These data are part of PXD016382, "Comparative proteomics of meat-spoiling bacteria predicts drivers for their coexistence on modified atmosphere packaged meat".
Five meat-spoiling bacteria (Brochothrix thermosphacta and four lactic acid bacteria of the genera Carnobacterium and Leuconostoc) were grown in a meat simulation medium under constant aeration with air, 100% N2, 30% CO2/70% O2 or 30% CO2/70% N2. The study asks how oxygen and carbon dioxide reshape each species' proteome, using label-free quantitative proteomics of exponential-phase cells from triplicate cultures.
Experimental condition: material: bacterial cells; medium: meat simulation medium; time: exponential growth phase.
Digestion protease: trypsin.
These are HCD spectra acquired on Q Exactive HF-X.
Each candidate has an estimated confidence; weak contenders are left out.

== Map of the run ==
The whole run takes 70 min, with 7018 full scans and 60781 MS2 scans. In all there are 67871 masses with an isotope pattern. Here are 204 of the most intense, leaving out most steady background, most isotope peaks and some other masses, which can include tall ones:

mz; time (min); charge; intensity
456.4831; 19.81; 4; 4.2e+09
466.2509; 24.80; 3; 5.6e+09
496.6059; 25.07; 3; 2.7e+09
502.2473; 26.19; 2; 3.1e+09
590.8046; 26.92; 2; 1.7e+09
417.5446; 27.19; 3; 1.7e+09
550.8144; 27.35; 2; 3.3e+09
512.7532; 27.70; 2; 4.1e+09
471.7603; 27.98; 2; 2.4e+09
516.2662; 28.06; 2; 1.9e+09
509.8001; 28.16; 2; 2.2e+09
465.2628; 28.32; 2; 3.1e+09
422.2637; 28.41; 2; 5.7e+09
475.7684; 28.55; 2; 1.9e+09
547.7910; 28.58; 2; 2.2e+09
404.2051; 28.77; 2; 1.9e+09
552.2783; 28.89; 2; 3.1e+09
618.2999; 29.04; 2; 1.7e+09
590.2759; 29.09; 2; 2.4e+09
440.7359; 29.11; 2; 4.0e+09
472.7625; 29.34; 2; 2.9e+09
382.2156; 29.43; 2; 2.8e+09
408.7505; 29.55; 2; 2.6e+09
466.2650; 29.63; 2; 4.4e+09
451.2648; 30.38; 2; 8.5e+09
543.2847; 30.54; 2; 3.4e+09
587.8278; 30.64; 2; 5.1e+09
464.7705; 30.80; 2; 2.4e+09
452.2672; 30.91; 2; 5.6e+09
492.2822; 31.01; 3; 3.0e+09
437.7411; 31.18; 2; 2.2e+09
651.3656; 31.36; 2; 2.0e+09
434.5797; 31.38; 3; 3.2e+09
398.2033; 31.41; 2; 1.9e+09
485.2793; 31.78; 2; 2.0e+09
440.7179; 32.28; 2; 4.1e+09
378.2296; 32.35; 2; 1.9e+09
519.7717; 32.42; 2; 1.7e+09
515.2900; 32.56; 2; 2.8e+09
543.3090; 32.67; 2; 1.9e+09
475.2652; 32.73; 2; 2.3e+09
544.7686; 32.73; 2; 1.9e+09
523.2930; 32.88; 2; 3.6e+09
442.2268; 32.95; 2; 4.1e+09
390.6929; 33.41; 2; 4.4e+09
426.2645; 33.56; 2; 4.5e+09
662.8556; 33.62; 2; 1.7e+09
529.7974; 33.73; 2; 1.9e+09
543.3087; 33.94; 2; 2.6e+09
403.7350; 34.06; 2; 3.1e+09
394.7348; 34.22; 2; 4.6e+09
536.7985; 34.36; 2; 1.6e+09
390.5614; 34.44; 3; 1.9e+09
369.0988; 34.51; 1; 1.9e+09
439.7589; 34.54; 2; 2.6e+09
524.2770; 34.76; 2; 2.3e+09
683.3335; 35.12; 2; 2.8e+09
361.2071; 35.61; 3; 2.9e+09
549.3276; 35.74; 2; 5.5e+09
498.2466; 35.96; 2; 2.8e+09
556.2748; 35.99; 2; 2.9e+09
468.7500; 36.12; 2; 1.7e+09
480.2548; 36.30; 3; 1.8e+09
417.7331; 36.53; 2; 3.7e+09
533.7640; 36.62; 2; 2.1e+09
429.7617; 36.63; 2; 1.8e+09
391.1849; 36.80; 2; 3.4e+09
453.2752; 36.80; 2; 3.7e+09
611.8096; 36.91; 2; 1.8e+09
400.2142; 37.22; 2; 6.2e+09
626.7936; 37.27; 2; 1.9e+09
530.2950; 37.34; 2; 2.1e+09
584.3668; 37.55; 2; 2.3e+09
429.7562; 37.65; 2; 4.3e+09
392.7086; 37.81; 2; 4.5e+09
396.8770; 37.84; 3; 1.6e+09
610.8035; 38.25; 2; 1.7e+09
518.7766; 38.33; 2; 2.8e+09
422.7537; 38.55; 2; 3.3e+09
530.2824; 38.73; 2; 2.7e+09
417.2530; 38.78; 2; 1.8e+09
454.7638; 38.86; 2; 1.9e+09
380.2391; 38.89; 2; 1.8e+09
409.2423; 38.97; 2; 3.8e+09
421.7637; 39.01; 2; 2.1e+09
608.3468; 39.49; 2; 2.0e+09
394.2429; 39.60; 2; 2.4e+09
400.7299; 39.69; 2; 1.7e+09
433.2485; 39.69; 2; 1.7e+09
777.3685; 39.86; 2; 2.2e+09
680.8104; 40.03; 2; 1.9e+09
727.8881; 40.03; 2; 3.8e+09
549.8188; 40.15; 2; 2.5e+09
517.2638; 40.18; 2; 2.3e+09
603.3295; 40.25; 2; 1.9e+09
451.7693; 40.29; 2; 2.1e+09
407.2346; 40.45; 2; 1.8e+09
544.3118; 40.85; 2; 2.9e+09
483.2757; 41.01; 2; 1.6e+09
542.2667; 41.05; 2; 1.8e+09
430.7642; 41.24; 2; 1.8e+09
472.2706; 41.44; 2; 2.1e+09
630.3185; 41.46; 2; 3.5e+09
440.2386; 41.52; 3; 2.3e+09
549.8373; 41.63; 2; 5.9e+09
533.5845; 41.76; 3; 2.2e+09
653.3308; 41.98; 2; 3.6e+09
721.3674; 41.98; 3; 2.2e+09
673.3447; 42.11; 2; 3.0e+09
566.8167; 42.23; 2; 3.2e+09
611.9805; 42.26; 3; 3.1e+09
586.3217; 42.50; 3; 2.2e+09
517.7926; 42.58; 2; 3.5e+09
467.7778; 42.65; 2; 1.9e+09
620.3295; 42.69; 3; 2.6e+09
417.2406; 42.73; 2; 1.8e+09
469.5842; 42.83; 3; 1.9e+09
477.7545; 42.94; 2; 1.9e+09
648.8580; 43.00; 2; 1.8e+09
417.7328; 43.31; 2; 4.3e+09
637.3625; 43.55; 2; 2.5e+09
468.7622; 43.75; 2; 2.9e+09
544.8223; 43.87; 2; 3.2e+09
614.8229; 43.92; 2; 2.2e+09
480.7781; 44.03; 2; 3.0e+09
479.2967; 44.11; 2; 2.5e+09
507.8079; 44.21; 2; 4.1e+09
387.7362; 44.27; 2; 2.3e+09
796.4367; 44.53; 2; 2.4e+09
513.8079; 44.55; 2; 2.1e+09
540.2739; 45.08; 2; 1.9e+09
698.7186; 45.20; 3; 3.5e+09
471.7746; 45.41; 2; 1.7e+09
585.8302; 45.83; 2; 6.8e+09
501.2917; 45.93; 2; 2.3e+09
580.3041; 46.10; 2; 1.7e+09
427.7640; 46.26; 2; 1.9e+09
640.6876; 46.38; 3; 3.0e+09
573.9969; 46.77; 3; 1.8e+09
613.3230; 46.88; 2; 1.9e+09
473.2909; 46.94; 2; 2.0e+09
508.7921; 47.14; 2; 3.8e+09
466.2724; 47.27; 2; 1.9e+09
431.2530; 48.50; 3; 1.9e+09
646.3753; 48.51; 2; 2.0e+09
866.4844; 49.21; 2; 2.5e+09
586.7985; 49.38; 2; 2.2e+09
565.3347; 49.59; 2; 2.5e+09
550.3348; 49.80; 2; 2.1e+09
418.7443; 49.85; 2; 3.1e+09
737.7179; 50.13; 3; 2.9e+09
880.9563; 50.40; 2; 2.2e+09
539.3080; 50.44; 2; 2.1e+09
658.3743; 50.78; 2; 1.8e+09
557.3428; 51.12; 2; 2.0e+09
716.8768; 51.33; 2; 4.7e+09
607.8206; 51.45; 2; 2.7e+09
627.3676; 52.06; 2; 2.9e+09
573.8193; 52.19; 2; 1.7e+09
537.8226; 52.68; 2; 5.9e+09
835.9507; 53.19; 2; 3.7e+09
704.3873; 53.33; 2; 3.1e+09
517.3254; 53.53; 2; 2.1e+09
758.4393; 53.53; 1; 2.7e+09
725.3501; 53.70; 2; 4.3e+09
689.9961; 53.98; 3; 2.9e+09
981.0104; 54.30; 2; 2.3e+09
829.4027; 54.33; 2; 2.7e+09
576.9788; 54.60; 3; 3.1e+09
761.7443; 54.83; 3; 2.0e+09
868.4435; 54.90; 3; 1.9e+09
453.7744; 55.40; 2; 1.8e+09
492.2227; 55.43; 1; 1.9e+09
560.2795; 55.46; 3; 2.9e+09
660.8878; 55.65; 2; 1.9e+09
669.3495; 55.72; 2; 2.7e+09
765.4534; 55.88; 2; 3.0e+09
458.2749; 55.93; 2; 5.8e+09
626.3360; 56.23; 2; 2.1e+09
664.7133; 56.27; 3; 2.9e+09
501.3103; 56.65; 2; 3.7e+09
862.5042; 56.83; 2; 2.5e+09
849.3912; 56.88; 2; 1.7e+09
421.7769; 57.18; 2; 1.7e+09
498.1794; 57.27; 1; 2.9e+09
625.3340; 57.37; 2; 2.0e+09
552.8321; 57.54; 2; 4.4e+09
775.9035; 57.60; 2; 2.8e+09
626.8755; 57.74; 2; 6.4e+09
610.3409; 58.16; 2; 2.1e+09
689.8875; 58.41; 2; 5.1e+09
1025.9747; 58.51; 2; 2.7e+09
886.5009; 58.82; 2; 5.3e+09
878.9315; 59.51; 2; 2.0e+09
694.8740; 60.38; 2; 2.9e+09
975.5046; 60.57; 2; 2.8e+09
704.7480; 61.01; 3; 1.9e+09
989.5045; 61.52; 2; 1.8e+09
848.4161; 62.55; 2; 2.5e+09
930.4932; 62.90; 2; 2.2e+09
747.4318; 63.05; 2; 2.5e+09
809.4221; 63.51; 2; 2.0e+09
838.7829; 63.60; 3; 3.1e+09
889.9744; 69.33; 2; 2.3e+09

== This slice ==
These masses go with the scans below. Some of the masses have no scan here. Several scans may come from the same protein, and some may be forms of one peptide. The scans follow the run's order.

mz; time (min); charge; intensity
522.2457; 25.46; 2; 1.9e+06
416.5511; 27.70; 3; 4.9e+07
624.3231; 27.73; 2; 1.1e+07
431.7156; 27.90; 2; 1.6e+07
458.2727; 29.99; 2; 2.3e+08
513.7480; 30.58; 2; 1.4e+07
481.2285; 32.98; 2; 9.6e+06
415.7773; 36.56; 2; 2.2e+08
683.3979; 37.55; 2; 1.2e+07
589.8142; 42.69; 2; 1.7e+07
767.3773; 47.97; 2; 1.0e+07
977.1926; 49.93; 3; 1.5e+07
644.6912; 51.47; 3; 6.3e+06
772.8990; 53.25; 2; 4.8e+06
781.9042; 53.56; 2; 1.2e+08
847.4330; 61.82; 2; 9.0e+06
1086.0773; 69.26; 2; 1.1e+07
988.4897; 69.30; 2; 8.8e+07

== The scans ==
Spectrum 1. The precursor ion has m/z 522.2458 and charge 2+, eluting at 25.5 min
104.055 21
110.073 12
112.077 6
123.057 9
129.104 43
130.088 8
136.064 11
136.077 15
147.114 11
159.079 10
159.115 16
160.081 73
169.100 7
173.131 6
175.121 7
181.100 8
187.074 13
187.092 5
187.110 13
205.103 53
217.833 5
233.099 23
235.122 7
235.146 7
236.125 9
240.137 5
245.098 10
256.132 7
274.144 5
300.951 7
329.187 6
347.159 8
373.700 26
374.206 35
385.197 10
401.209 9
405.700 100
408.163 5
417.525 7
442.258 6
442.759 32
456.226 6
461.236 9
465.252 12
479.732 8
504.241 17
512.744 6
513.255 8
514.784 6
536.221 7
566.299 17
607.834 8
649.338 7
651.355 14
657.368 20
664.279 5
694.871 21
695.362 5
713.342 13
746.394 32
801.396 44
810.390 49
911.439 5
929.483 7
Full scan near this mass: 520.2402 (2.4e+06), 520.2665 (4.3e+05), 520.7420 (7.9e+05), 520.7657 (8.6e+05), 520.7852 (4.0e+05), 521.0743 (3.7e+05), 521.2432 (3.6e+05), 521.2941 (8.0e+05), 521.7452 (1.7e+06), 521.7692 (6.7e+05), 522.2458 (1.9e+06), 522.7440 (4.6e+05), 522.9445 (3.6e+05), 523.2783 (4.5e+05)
Assigned peaks: y1 = 147.114, y4 = 566.299, y5 = 713.342, y6 = 810.390, y6++ = 405.700, y7 = 911.439, y7++ = 456.226, b2 = 233.099, y1-H2O = 129.104, y1-NH3 = 130.088, y5-CH4SO = 649.338, y6-CH4SO = 746.394, y6-CH4SO++ = 373.700, a2 = 205.103, prec-H2O++ = 512.744, PM(+15.99)Y internal = 408.163, PM(+15.99)YQ internal = 536.221, PM(+15.99)YQQ internal = 664.279, immonium M = 104.055, immonium Y = 136.077
Candidate: MTPM(+15.99)YQQK with an M+1 precursor - 99%
Protein: Alpha/beta hydrolase (KII88_06180, A0AB35FZE5)

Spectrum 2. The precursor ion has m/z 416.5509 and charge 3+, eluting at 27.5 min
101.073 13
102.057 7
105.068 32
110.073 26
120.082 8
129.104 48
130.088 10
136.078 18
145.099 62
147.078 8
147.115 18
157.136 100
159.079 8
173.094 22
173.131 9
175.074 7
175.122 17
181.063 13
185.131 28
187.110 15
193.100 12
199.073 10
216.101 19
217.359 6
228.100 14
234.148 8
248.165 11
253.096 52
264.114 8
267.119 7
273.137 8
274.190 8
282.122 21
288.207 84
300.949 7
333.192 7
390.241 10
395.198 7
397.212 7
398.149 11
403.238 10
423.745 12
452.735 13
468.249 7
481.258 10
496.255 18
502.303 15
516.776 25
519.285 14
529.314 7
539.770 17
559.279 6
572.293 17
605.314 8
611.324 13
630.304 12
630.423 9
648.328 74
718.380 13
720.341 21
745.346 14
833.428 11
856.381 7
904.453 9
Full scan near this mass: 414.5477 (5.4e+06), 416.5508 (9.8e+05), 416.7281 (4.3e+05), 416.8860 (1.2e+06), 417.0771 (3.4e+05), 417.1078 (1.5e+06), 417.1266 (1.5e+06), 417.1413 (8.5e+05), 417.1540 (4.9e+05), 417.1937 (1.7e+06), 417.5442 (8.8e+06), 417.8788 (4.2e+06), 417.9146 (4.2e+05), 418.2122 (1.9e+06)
Assigned peaks: y1 = 175.122, y2 = 288.207, y3 = 403.238, y4 = 502.303, y7++ = 423.745, y8++ = 481.258, y9++ = 516.776, b2 = 216.101, y10-NH3++ = 572.293, b2-NH3 = 199.073, immonium Q = 101.073, immonium E = 102.057
Candidate: SQADSEKVDIR - 99%
Protein: Translation initiation factor IF-2 (infB, A0AB35FX10)
Probably mixed in: TASSAIDHAYSK, 3+, precursor 417.54. Ions: y1 = 147.115, b2 = 173.094, y2 = 234.148, y3 = 397.212, y4 = 468.249, y5 = 605.314, y6 = 720.341, y7 = 833.428

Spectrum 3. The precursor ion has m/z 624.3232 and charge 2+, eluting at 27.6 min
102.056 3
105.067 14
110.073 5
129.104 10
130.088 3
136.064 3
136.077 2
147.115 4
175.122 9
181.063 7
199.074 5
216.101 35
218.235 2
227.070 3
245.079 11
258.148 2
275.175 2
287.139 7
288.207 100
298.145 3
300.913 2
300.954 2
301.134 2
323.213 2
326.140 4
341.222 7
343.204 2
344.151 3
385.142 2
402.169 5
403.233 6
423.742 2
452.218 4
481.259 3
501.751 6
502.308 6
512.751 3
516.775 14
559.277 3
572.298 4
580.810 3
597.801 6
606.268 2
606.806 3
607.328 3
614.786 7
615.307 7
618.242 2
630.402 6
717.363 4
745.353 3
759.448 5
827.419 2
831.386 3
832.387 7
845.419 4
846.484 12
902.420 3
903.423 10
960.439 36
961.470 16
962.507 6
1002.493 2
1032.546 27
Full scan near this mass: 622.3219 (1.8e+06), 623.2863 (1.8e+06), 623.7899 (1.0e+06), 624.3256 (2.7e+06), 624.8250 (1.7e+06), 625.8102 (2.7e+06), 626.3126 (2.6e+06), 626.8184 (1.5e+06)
Same neutral mass as scan 2, in a different charge state and at about the same time. Shared peaks include scan 2's b2, y1, y2, y3, y4, y7++, y8++ and y9++.
Assigned peaks: y1 = 175.122, y2 = 288.207, y3 = 403.233, y4 = 502.308, y5 = 630.402, y6 = 759.448, y7 = 846.484, y7++ = 423.742, y8++ = 481.259, y9 = 1032.546, y9++ = 516.775, y10++ = 580.810, b2 = 216.101, b3 = 287.139, b4 = 402.169, b6 = 618.242, b8 = 845.419, b9 = 960.439, y10-NH3++ = 572.298, b2-NH3 = 199.074, b4-NH3 = 385.142, EK internal = 258.148, KVD internal = 343.204, immonium E = 102.056
Candidate: SQADSEKVDIR - 99%
Protein: Translation initiation factor IF-2 (infB, A0AB35FX10)

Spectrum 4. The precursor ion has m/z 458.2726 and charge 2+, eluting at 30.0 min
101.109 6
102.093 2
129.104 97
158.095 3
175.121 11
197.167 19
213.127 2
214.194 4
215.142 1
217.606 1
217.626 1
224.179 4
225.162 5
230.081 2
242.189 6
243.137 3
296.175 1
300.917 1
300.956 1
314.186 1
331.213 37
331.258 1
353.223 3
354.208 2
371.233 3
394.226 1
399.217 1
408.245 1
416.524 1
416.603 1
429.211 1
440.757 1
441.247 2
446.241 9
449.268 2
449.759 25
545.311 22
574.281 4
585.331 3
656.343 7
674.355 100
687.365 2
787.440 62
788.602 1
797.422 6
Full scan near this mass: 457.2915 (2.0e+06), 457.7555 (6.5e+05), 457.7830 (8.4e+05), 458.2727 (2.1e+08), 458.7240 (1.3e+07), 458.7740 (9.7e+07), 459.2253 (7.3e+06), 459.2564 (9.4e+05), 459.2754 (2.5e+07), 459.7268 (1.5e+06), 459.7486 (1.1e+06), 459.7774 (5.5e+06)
Assigned peaks: y1 = 175.121, y3 = 331.213, y4 = 446.241, y5 = 545.311, y6 = 674.355, y7 = 787.440, y7++ = 394.226, b2 = 242.189, b3 = 371.233, b5 = 585.331, y1-NH3 = 158.095, y3-NH3 = 314.186, y4-NH3 = 429.211, y6-H2O = 656.343, b2-H2O = 224.179, b2-NH3 = 225.162, b3-H2O = 353.223, b3-NH3 = 354.208, a1 = 101.109, a2 = 214.194, prec-H2O++ = 449.268, prec-NH3++ = 449.759, IE-CO internal = 215.142, IE internal = 243.137
Candidate: KIEVDGVR - 99%
Protein: Translation initiation factor IF-2 (infB, A0AB35FX10)

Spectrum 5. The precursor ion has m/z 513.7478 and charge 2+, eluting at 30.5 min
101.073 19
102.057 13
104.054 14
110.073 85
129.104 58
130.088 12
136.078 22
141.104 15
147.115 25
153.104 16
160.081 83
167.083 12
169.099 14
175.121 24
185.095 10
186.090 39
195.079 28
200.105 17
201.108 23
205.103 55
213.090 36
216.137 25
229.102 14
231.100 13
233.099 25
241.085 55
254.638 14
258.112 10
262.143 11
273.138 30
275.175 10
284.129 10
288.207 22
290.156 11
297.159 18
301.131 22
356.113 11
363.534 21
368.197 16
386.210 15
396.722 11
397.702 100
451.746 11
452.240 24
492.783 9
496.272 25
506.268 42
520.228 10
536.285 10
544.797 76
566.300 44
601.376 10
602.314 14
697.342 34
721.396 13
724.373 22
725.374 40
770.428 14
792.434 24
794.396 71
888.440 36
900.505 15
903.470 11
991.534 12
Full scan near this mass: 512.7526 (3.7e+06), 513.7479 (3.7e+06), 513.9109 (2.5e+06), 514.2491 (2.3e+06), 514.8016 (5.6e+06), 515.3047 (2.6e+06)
Assigned peaks: y1 = 147.115, y2 = 275.175, y4 = 566.300, y5 = 697.342, y6 = 794.396, y6++ = 397.702, b2 = 233.099, y1-H2O = 129.104, y1-NH3 = 130.088, y3-NH3 = 386.210, a2 = 205.103, PMYQ internal = 520.228, immonium Q = 101.073, immonium M = 104.054, immonium Y = 136.078
Candidate: MTPMYQQK - 99%
Protein: Alpha/beta hydrolase (KII88_06180, A0AB35FZE5)

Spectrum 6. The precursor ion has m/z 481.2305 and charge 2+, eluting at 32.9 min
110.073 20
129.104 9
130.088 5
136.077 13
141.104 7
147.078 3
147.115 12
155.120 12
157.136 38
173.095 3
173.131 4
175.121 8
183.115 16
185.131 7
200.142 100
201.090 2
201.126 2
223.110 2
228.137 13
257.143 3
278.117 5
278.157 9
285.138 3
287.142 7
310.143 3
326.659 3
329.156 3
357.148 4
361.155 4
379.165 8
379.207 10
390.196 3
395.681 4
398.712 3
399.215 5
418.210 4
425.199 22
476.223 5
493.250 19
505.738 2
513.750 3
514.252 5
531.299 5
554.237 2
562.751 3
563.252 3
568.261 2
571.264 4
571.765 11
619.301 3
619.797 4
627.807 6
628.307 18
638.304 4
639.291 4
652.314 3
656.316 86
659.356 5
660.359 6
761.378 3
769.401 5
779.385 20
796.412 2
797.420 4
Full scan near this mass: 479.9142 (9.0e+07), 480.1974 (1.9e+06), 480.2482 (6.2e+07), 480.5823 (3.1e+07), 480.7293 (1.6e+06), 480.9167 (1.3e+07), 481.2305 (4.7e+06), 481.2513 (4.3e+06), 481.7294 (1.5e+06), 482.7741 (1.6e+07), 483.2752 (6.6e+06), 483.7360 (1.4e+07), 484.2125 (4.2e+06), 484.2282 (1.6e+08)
Assigned peaks: y1 = 147.078, y2 = 310.143, b2 = 285.138, b5 = 652.314, b5++ = 326.659, a2 = 257.143, immonium H = 110.073, immonium Y = 136.077
Candidate: HFVMHYQ - 75%
Protein: Alpha/beta hydrolase (KII88_06180, A0AB35FZE5), if the peptide is right
Probably mixed in: AILDNDHQINER, 3+, precursor 479.92. Ions: y1 = 175.121, b2 = 185.131, y3 = 418.210, y4 = 531.299, y5 = 659.356, y6 = 796.412

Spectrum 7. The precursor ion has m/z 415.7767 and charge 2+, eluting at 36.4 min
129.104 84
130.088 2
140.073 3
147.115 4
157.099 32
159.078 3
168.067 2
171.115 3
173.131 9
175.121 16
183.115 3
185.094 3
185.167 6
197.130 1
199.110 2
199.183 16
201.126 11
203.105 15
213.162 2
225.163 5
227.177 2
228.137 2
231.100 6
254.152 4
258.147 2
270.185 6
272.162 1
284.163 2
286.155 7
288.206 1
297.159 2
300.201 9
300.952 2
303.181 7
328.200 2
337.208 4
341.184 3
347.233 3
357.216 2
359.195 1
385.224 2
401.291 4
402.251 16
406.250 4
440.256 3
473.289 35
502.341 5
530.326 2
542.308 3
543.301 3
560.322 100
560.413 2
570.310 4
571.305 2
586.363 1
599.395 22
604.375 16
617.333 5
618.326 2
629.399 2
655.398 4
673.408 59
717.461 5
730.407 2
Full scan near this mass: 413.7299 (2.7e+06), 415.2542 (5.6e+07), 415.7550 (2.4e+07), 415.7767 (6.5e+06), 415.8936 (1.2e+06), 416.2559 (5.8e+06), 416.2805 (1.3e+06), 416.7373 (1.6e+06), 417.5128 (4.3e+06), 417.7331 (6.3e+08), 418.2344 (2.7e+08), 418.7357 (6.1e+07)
Assigned peaks: y1 = 147.115, y3 = 347.233, y6 = 604.375, y7 = 717.461, b2 = 227.177, y1-H2O = 129.104, y1-NH3 = 130.088, y5-NH3 = 530.326, y6-H2O = 586.363, a2 = 199.183
Candidate: IIGTVTVK - 40%; or LIGTVISK - 10%
The evidence is split between these peptides.
Protein: Translation initiation factor IF-2 (infB, A0AB35FX10), if the peptide is right

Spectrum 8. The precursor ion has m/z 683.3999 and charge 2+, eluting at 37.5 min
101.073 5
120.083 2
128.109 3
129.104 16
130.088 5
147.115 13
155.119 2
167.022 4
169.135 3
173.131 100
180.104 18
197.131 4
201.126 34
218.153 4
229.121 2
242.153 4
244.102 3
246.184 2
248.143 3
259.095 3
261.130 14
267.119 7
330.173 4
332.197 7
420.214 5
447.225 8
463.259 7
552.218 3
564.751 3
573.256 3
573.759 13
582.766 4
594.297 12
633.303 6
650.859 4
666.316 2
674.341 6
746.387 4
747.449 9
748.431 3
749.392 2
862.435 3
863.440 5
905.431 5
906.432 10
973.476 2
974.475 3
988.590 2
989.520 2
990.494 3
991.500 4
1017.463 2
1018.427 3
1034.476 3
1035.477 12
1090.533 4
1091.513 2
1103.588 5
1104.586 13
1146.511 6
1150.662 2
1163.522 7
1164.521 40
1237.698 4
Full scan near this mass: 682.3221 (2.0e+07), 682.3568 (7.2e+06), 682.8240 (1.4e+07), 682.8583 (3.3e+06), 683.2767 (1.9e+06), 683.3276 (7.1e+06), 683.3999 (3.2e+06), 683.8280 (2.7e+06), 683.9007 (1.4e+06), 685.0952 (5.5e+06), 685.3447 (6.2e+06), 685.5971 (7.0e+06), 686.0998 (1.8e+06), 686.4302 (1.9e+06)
Assigned peaks: y1 = 147.115, y2 = 246.184, y10 = 1150.662, y11 = 1237.698, y1-H2O = 129.104, y1-NH3 = 130.088, b9-H2O = 989.520, b9-NH3 = 990.494, b10-NH3 = 1103.588
Candidate: KSYTLQQASLVK - 90%
Protein: Alpha/beta hydrolase (KII88_06180, A0AB35FZE5)

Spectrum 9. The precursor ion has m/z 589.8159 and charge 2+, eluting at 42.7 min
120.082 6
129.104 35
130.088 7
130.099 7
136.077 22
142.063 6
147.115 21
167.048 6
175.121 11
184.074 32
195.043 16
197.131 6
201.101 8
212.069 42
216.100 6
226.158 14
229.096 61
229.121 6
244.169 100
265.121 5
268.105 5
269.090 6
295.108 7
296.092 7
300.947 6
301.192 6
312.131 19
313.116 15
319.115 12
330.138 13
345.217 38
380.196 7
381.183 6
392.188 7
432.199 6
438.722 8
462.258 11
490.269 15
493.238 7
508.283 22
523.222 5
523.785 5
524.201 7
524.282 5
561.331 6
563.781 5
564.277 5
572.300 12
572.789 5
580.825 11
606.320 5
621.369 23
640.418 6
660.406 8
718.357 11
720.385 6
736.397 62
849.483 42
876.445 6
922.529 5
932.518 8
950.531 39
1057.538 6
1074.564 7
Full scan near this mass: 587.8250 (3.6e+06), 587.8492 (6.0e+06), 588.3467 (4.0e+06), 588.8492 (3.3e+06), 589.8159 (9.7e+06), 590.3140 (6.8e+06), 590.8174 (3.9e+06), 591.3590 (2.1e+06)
Assigned peaks: y1 = 147.115, y2 = 244.169, y3 = 345.217, y4 = 508.283, y5 = 621.369, y6 = 736.397, y7 = 849.483, y8 = 950.531, b2 = 229.096, y1-H2O = 129.104, y1-NH3 = 130.088, y2-H2O = 226.158, y4-H2O = 490.269, y8-H2O = 932.518, y9-H2O++ = 523.785, y9-NH3++ = 524.282, b2-NH3 = 212.069, b3-H2O = 312.131, b3-NH3 = 313.116, a2 = 201.101, NT internal = 216.100, LD internal = 229.121, YT internal = 265.121, DIY internal = 392.188, DIYT internal = 493.238, immonium Y = 136.077
Candidate: NNTLDIYTPK - 99%
Protein: Alpha/beta hydrolase (KII88_06180, A0AB35FZE5)

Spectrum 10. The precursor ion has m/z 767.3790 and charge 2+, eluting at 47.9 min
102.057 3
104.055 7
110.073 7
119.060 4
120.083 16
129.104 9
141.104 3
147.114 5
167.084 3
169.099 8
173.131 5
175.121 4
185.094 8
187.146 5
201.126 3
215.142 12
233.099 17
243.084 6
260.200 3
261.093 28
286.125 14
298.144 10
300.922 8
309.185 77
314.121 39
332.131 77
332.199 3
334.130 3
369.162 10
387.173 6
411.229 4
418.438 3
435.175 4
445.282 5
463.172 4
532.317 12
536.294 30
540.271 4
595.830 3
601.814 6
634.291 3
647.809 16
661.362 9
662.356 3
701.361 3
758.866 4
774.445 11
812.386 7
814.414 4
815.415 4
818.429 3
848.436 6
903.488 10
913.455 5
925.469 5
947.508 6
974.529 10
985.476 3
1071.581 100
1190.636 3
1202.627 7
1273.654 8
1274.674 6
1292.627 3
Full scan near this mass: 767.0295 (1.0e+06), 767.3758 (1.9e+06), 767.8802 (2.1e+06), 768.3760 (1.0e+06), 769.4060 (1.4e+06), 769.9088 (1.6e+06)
Assigned peaks: y1 = 147.114, y2 = 260.200, y4 = 445.282, y5 = 532.317, y6 = 661.362, y7 = 774.445, y8 = 903.488, y9 = 974.529, y10 = 1071.581, y10++ = 536.294, y11 = 1202.627, y11++ = 601.814, y12 = 1273.654, b2 = 261.093, b3 = 332.131, b4 = 463.172, y1-H2O = 129.104, b2-H2O = 243.084, b3-H2O = 314.121, a1 = 102.057, a2 = 233.099, a4 = 435.175, prec-NH3++ = 758.866, PA-CO internal = 141.104, PA internal = 169.099, PAE internal = 298.144, MAM internal = 334.130, PAEL internal = 411.229, PAELE internal = 540.271, immonium M = 104.055
Candidate: EMAMPAELESGQIK - 99%
Protein: Alpha/beta hydrolase (KII88_06180, A0AB35FZE5)

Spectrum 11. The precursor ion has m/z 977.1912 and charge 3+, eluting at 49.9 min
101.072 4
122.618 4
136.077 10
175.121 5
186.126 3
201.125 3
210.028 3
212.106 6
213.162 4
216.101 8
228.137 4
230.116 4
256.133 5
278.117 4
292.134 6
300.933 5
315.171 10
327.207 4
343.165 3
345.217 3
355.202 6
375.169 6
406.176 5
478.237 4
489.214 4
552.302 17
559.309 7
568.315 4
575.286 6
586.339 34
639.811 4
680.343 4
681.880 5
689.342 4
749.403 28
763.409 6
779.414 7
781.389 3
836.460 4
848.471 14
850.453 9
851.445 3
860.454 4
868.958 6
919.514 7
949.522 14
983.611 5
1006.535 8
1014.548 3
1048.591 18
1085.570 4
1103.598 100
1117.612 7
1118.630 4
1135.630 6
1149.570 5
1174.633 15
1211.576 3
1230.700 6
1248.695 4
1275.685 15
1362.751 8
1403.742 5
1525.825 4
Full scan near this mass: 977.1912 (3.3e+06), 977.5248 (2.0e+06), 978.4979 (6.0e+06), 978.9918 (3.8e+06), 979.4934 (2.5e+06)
Assigned peaks: y1 = 175.121, y5 = 586.339, y6 = 749.403, y7 = 848.471, y8 = 919.514, y9 = 1006.535, y10 = 1103.598, y10++ = 552.302, y11 = 1174.633, y12 = 1275.685, y13 = 1403.742, b2 = 213.162, b3 = 327.207, b6 = 680.343, b7 = 779.414, b8 = 850.453, b9 = 949.522, b10 = 1048.591, b11 = 1135.630, b11++ = 568.315, b13 = 1362.751, b13++ = 681.880, b14 = 1525.825, b14++ = 763.409, b11-H2O = 1117.612, b11-H2O++ = 559.309, b12-H2O = 1230.700, b16-H2O++ = 868.958, SI internal = 201.125, QT-H2O internal = 212.106, SQ internal = 216.101, IN internal = 228.137, QT internal = 230.116, APS internal = 256.133, NY internal = 278.117, YQ internal = 292.134, SIN internal = 315.171, PSAV internal = 355.202, NYQ internal = 406.176, SINY internal = 478.237, immonium Q = 101.072, immonium Y = 136.077
Candidate: LVNDTHVAVVSINYQTAPSAVYPSQVR with an M+1 precursor - 99%
Protein: Alpha/beta hydrolase (KII88_06180, A0AB35FZE5)

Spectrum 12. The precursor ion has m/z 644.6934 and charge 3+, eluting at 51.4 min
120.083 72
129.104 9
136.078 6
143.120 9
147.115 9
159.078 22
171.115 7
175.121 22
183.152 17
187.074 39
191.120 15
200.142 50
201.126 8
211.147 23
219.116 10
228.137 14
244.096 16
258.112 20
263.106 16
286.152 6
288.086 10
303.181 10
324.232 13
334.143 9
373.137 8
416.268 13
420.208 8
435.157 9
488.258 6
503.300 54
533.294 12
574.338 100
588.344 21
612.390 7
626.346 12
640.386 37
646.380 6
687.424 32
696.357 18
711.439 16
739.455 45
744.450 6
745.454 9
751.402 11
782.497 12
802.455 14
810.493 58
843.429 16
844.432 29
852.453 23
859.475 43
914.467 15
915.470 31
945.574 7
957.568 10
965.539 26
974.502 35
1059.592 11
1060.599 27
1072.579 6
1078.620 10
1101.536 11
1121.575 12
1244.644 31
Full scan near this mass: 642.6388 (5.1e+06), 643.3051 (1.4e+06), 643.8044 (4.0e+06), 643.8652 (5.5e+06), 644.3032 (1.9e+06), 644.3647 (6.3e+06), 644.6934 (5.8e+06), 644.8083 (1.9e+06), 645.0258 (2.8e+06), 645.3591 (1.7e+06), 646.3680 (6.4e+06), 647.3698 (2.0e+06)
Assigned peaks: y1 = 175.121, y2 = 303.181, y3 = 416.268, y4 = 503.300, y5 = 574.338, y6 = 687.424, y7 = 802.455, y8 = 859.475, y9 = 974.502, y10 = 1121.575, b6 = 640.386, b7 = 739.455, b8 = 810.493, b9 = 957.568, b12 = 1244.644, y2-NH3 = 286.152, a6 = 612.390, a8 = 782.497, VA-CO internal = 143.120, AS internal = 159.078, VA internal = 171.115, AF-CO internal = 191.120, SL internal = 201.126, AF internal = 219.116, FD internal = 263.106, DGD internal = 288.086, AFD internal = 334.143, FDGD internal = 435.157, immonium F = 120.083
Candidate: VIRDGVVAFDGDIASLQR with an M+1 precursor - 99%
Protein: Translation initiation factor IF-2 (infB, A0AB35FX10)

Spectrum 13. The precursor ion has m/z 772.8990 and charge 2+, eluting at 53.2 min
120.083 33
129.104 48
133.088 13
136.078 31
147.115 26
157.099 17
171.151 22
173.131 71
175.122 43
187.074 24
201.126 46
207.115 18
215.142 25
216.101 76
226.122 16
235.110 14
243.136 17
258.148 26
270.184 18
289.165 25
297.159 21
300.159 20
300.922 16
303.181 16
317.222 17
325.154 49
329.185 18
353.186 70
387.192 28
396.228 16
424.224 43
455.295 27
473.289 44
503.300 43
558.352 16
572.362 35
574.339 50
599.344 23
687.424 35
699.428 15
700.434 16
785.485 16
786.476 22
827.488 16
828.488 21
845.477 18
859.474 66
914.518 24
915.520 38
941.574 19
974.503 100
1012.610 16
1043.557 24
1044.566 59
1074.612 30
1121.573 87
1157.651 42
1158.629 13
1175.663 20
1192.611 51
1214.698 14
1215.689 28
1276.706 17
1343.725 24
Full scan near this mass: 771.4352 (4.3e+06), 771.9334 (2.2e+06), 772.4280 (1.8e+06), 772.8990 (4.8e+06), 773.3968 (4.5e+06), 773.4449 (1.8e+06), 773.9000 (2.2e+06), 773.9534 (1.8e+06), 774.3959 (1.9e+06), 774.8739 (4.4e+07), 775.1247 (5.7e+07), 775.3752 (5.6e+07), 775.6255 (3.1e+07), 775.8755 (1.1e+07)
Assigned peaks: y1 = 175.122, y2 = 303.181, y4 = 503.300, y5 = 574.339, y6 = 687.424, y8 = 859.474, y9 = 974.503, y10 = 1121.573, y11 = 1192.611, b4 = 353.186, b5 = 424.224, a3 = 226.122, a5 = 396.228, VVA internal = 270.184, DIA internal = 300.159, SLQ internal = 329.185, DIAS internal = 387.192, immonium F = 120.083
Candidate: D(-18.01)GVVAFDGDIASLQR - 85%
Protein: Translation initiation factor IF-2 (infB, A0AB35FX10)

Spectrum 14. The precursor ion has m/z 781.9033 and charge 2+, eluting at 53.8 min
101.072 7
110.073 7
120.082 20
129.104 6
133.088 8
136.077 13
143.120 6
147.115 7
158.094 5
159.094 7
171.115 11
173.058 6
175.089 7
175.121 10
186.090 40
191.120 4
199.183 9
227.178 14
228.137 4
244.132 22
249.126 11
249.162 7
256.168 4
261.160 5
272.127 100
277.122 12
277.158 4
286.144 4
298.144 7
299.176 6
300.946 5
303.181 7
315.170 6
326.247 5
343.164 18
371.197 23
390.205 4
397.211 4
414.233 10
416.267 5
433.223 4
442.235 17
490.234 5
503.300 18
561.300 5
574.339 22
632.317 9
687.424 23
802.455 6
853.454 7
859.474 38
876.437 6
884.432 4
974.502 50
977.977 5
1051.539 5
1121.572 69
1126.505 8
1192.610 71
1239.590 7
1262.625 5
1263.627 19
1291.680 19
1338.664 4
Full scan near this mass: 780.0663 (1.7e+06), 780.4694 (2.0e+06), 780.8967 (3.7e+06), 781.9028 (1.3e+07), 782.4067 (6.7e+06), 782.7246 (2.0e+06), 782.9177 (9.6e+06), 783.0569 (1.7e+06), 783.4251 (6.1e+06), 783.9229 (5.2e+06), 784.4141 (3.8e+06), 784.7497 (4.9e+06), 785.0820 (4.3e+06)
Relative to scan 13, this peptide measures about 18.01 Da heavier. Recurring here: that scan's y2, y4, y5, y6, y8, y9, y10 and y11. Moved by the same mass: scan 13's b4 to 371.197, b5 to 442.235.
Assigned peaks: y1 = 175.121, y2 = 303.181, y3 = 416.267, y4 = 503.300, y5 = 574.339, y6 = 687.424, y7 = 802.455, y8 = 859.474, y9 = 974.502, y10 = 1121.572, y11 = 1192.610, y12 = 1291.680, b2 = 173.058, b3 = 272.127, b4 = 371.197, b5 = 442.235, y1-NH3 = 158.094, a3 = 244.132, VA-CO internal = 143.120, VA internal = 171.115, GVV internal = 256.168, GDI internal = 286.144, immonium Q = 101.072, immonium F = 120.082
Candidate: DGVVAFDGDIASLQR - 99%
Protein: Translation initiation factor IF-2 (infB, A0AB35FX10)

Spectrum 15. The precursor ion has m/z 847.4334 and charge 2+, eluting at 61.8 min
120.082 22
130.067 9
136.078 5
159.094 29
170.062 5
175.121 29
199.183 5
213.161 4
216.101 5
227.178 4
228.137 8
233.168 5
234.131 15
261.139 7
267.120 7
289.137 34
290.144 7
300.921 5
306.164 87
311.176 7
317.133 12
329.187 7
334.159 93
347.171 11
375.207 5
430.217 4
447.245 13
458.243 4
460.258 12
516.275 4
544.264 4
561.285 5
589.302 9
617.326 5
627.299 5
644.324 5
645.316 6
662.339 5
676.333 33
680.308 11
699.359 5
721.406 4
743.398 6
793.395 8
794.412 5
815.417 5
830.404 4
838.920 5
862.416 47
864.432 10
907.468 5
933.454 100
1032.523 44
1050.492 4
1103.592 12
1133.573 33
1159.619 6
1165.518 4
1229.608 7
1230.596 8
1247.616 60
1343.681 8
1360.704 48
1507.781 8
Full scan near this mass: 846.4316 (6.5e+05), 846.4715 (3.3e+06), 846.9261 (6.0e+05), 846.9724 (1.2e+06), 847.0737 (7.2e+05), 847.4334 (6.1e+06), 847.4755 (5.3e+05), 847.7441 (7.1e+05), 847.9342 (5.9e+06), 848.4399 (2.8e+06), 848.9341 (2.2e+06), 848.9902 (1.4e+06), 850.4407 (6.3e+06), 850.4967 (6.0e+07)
Assigned peaks: y1 = 175.121, y3 = 347.171, y4 = 460.258, y5 = 589.302, y6 = 676.333, y7 = 862.416, y8 = 933.454, y9 = 1032.523, y10 = 1133.573, y11 = 1247.616, y12 = 1360.704, y13 = 1507.781, b2 = 334.159, b3 = 447.245, b4 = 561.285, b5 = 662.339, y11-H2O = 1229.608, y11-NH3 = 1230.596, y12-NH3 = 1343.681, b4-NH3 = 544.264, b5-H2O = 644.324, b5-NH3 = 645.316, b6-H2O = 743.398, b7-NH3 = 815.417, a2 = 306.164, prec-NH3++ = 838.920, NT internal = 216.101, IN internal = 228.137, INT-H2O internal = 311.176, INT internal = 329.187, FIN internal = 375.207, TVAW internal = 458.243, immonium F = 120.082, immonium W = 159.094
Candidate: WFINTVAWSELGDR - 99%
Protein: Alpha/beta hydrolase (KII88_06180, A0AB35FZE5)
Probably mixed in: EGVYHIINFTAEDDAAINEFDR, 3+, precursor 847.08. Ions: y5 = 680.308, b6 = 699.359, y6 = 793.395, y7 = 864.432, y9 = 1050.492, y10 = 1165.518

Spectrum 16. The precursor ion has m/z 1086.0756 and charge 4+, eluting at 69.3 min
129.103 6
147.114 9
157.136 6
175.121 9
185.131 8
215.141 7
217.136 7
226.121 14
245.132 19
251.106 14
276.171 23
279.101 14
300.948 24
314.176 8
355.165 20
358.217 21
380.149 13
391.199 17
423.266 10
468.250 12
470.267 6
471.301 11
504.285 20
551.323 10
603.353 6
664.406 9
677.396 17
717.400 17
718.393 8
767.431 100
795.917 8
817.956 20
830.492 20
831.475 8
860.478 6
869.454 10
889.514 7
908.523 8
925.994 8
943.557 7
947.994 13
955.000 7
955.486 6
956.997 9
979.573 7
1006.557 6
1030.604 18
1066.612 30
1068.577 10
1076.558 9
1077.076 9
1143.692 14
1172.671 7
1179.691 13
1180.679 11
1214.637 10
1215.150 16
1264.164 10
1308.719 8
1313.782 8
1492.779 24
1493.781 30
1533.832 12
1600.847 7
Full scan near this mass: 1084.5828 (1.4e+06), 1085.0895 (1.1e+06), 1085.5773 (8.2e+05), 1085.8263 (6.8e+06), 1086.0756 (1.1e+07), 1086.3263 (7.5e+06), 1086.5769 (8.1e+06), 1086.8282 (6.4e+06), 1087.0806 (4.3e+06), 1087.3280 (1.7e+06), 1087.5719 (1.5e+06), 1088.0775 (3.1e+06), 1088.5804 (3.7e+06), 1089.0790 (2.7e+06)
Assigned peaks: no ion series assigned
Candidate: no reliable match

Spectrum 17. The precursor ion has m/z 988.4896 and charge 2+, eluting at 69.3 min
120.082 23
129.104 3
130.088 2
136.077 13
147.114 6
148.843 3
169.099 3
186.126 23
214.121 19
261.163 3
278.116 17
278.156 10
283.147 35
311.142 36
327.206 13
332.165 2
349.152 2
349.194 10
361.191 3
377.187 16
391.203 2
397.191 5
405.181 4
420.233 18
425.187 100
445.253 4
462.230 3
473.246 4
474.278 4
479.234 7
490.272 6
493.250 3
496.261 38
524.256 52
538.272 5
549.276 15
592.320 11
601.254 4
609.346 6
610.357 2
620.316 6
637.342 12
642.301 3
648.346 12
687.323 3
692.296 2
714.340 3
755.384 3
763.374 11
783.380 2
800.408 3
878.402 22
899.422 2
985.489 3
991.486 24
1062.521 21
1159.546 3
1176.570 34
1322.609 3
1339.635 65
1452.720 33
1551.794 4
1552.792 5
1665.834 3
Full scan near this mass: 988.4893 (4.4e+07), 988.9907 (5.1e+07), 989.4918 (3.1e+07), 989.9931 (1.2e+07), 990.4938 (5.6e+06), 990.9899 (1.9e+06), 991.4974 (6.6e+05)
Assigned peaks: y1 = 147.114, y2 = 278.156, y3 = 349.194, y4 = 420.233, y5 = 549.276, y6 = 648.346, y7 = 763.374, y8 = 878.402, y9 = 991.486, y10 = 1062.521, y11 = 1176.570, y12 = 1339.635, y13 = 1452.720, y14 = 1551.794, y15 = 1665.834, b2 = 311.142, b3 = 425.187, b4 = 524.256, b5 = 637.342, b6 = 800.408, b8 = 985.489, y1-H2O = 129.104, y1-NH3 = 130.088, y3-NH3 = 332.165, y11-NH3 = 1159.546, y12-NH3 = 1322.609, b5-NH3 = 620.316, b6-NH3 = 783.380, a2 = 283.147, a3 = 397.191, a4 = 496.261, a5 = 609.346, NV-CO internal = 186.126, NV internal = 214.121, YN internal = 278.116, NVI internal = 327.206, YNA internal = 349.152, YNV internal = 377.187, IYN internal = 391.203, YNVI internal = 490.272, immonium F = 120.082, immonium Y = 136.077, y14 13C = 1552.792
Candidate: FYNVIYNAIDDVEAAMK - 99%
Protein: Translation initiation factor IF-2 (infB, A0AB35FX10)

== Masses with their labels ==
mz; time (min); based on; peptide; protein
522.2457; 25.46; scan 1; MTPM(+15.99)YQQK with an M+1 precursor; Alpha/beta hydrolase (A0AB35FZE5)
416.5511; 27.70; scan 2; SQADSEKVDIR; infB
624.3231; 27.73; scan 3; SQADSEKVDIR; infB
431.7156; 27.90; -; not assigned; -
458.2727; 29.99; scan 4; KIEVDGVR; infB
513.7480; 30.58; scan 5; MTPMYQQK; Alpha/beta hydrolase (A0AB35FZE5)
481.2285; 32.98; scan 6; HFVMHYQ (uncertain); Alpha/beta hydrolase (A0AB35FZE5), if the peptide is right
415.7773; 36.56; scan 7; IIGTVTVK (only a guess); infB, if the peptide is right
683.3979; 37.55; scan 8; KSYTLQQASLVK; Alpha/beta hydrolase (A0AB35FZE5)
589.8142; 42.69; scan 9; NNTLDIYTPK; Alpha/beta hydrolase (A0AB35FZE5)
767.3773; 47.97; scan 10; EMAMPAELESGQIK; Alpha/beta hydrolase (A0AB35FZE5)
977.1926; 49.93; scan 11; LVNDTHVAVVSINYQTAPSAVYPSQVR with an M+1 precursor; Alpha/beta hydrolase (A0AB35FZE5)
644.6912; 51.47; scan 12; VIRDGVVAFDGDIASLQR with an M+1 precursor; infB
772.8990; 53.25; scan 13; D(-18.01)GVVAFDGDIASLQR; infB
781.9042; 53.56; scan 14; DGVVAFDGDIASLQR; infB
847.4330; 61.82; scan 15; WFINTVAWSELGDR; Alpha/beta hydrolase (A0AB35FZE5)
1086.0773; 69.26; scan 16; not assigned; -
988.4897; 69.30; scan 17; FYNVIYNAIDDVEAAMK; infB

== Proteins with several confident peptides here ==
- Scans 1, 5, 8, 9, 10, 11 and 15: 6 peptides of Alpha/beta hydrolase (KII88_06180, A0AB35FZE5). These scans cover residues 75-84, 116-142, 153-160, 193-206, 232-245 and 249-260 of its 337 residues. Scan 6 may belong here too.
- Scans 2, 3, 4, 12, 13, 14 and 17: 5 peptides of Translation initiation factor IF-2 (infB, A0AB35FX10). These scans cover residues 658-665, 704-731 and 778-795 of its 836 residues. Scan 7 may belong here too.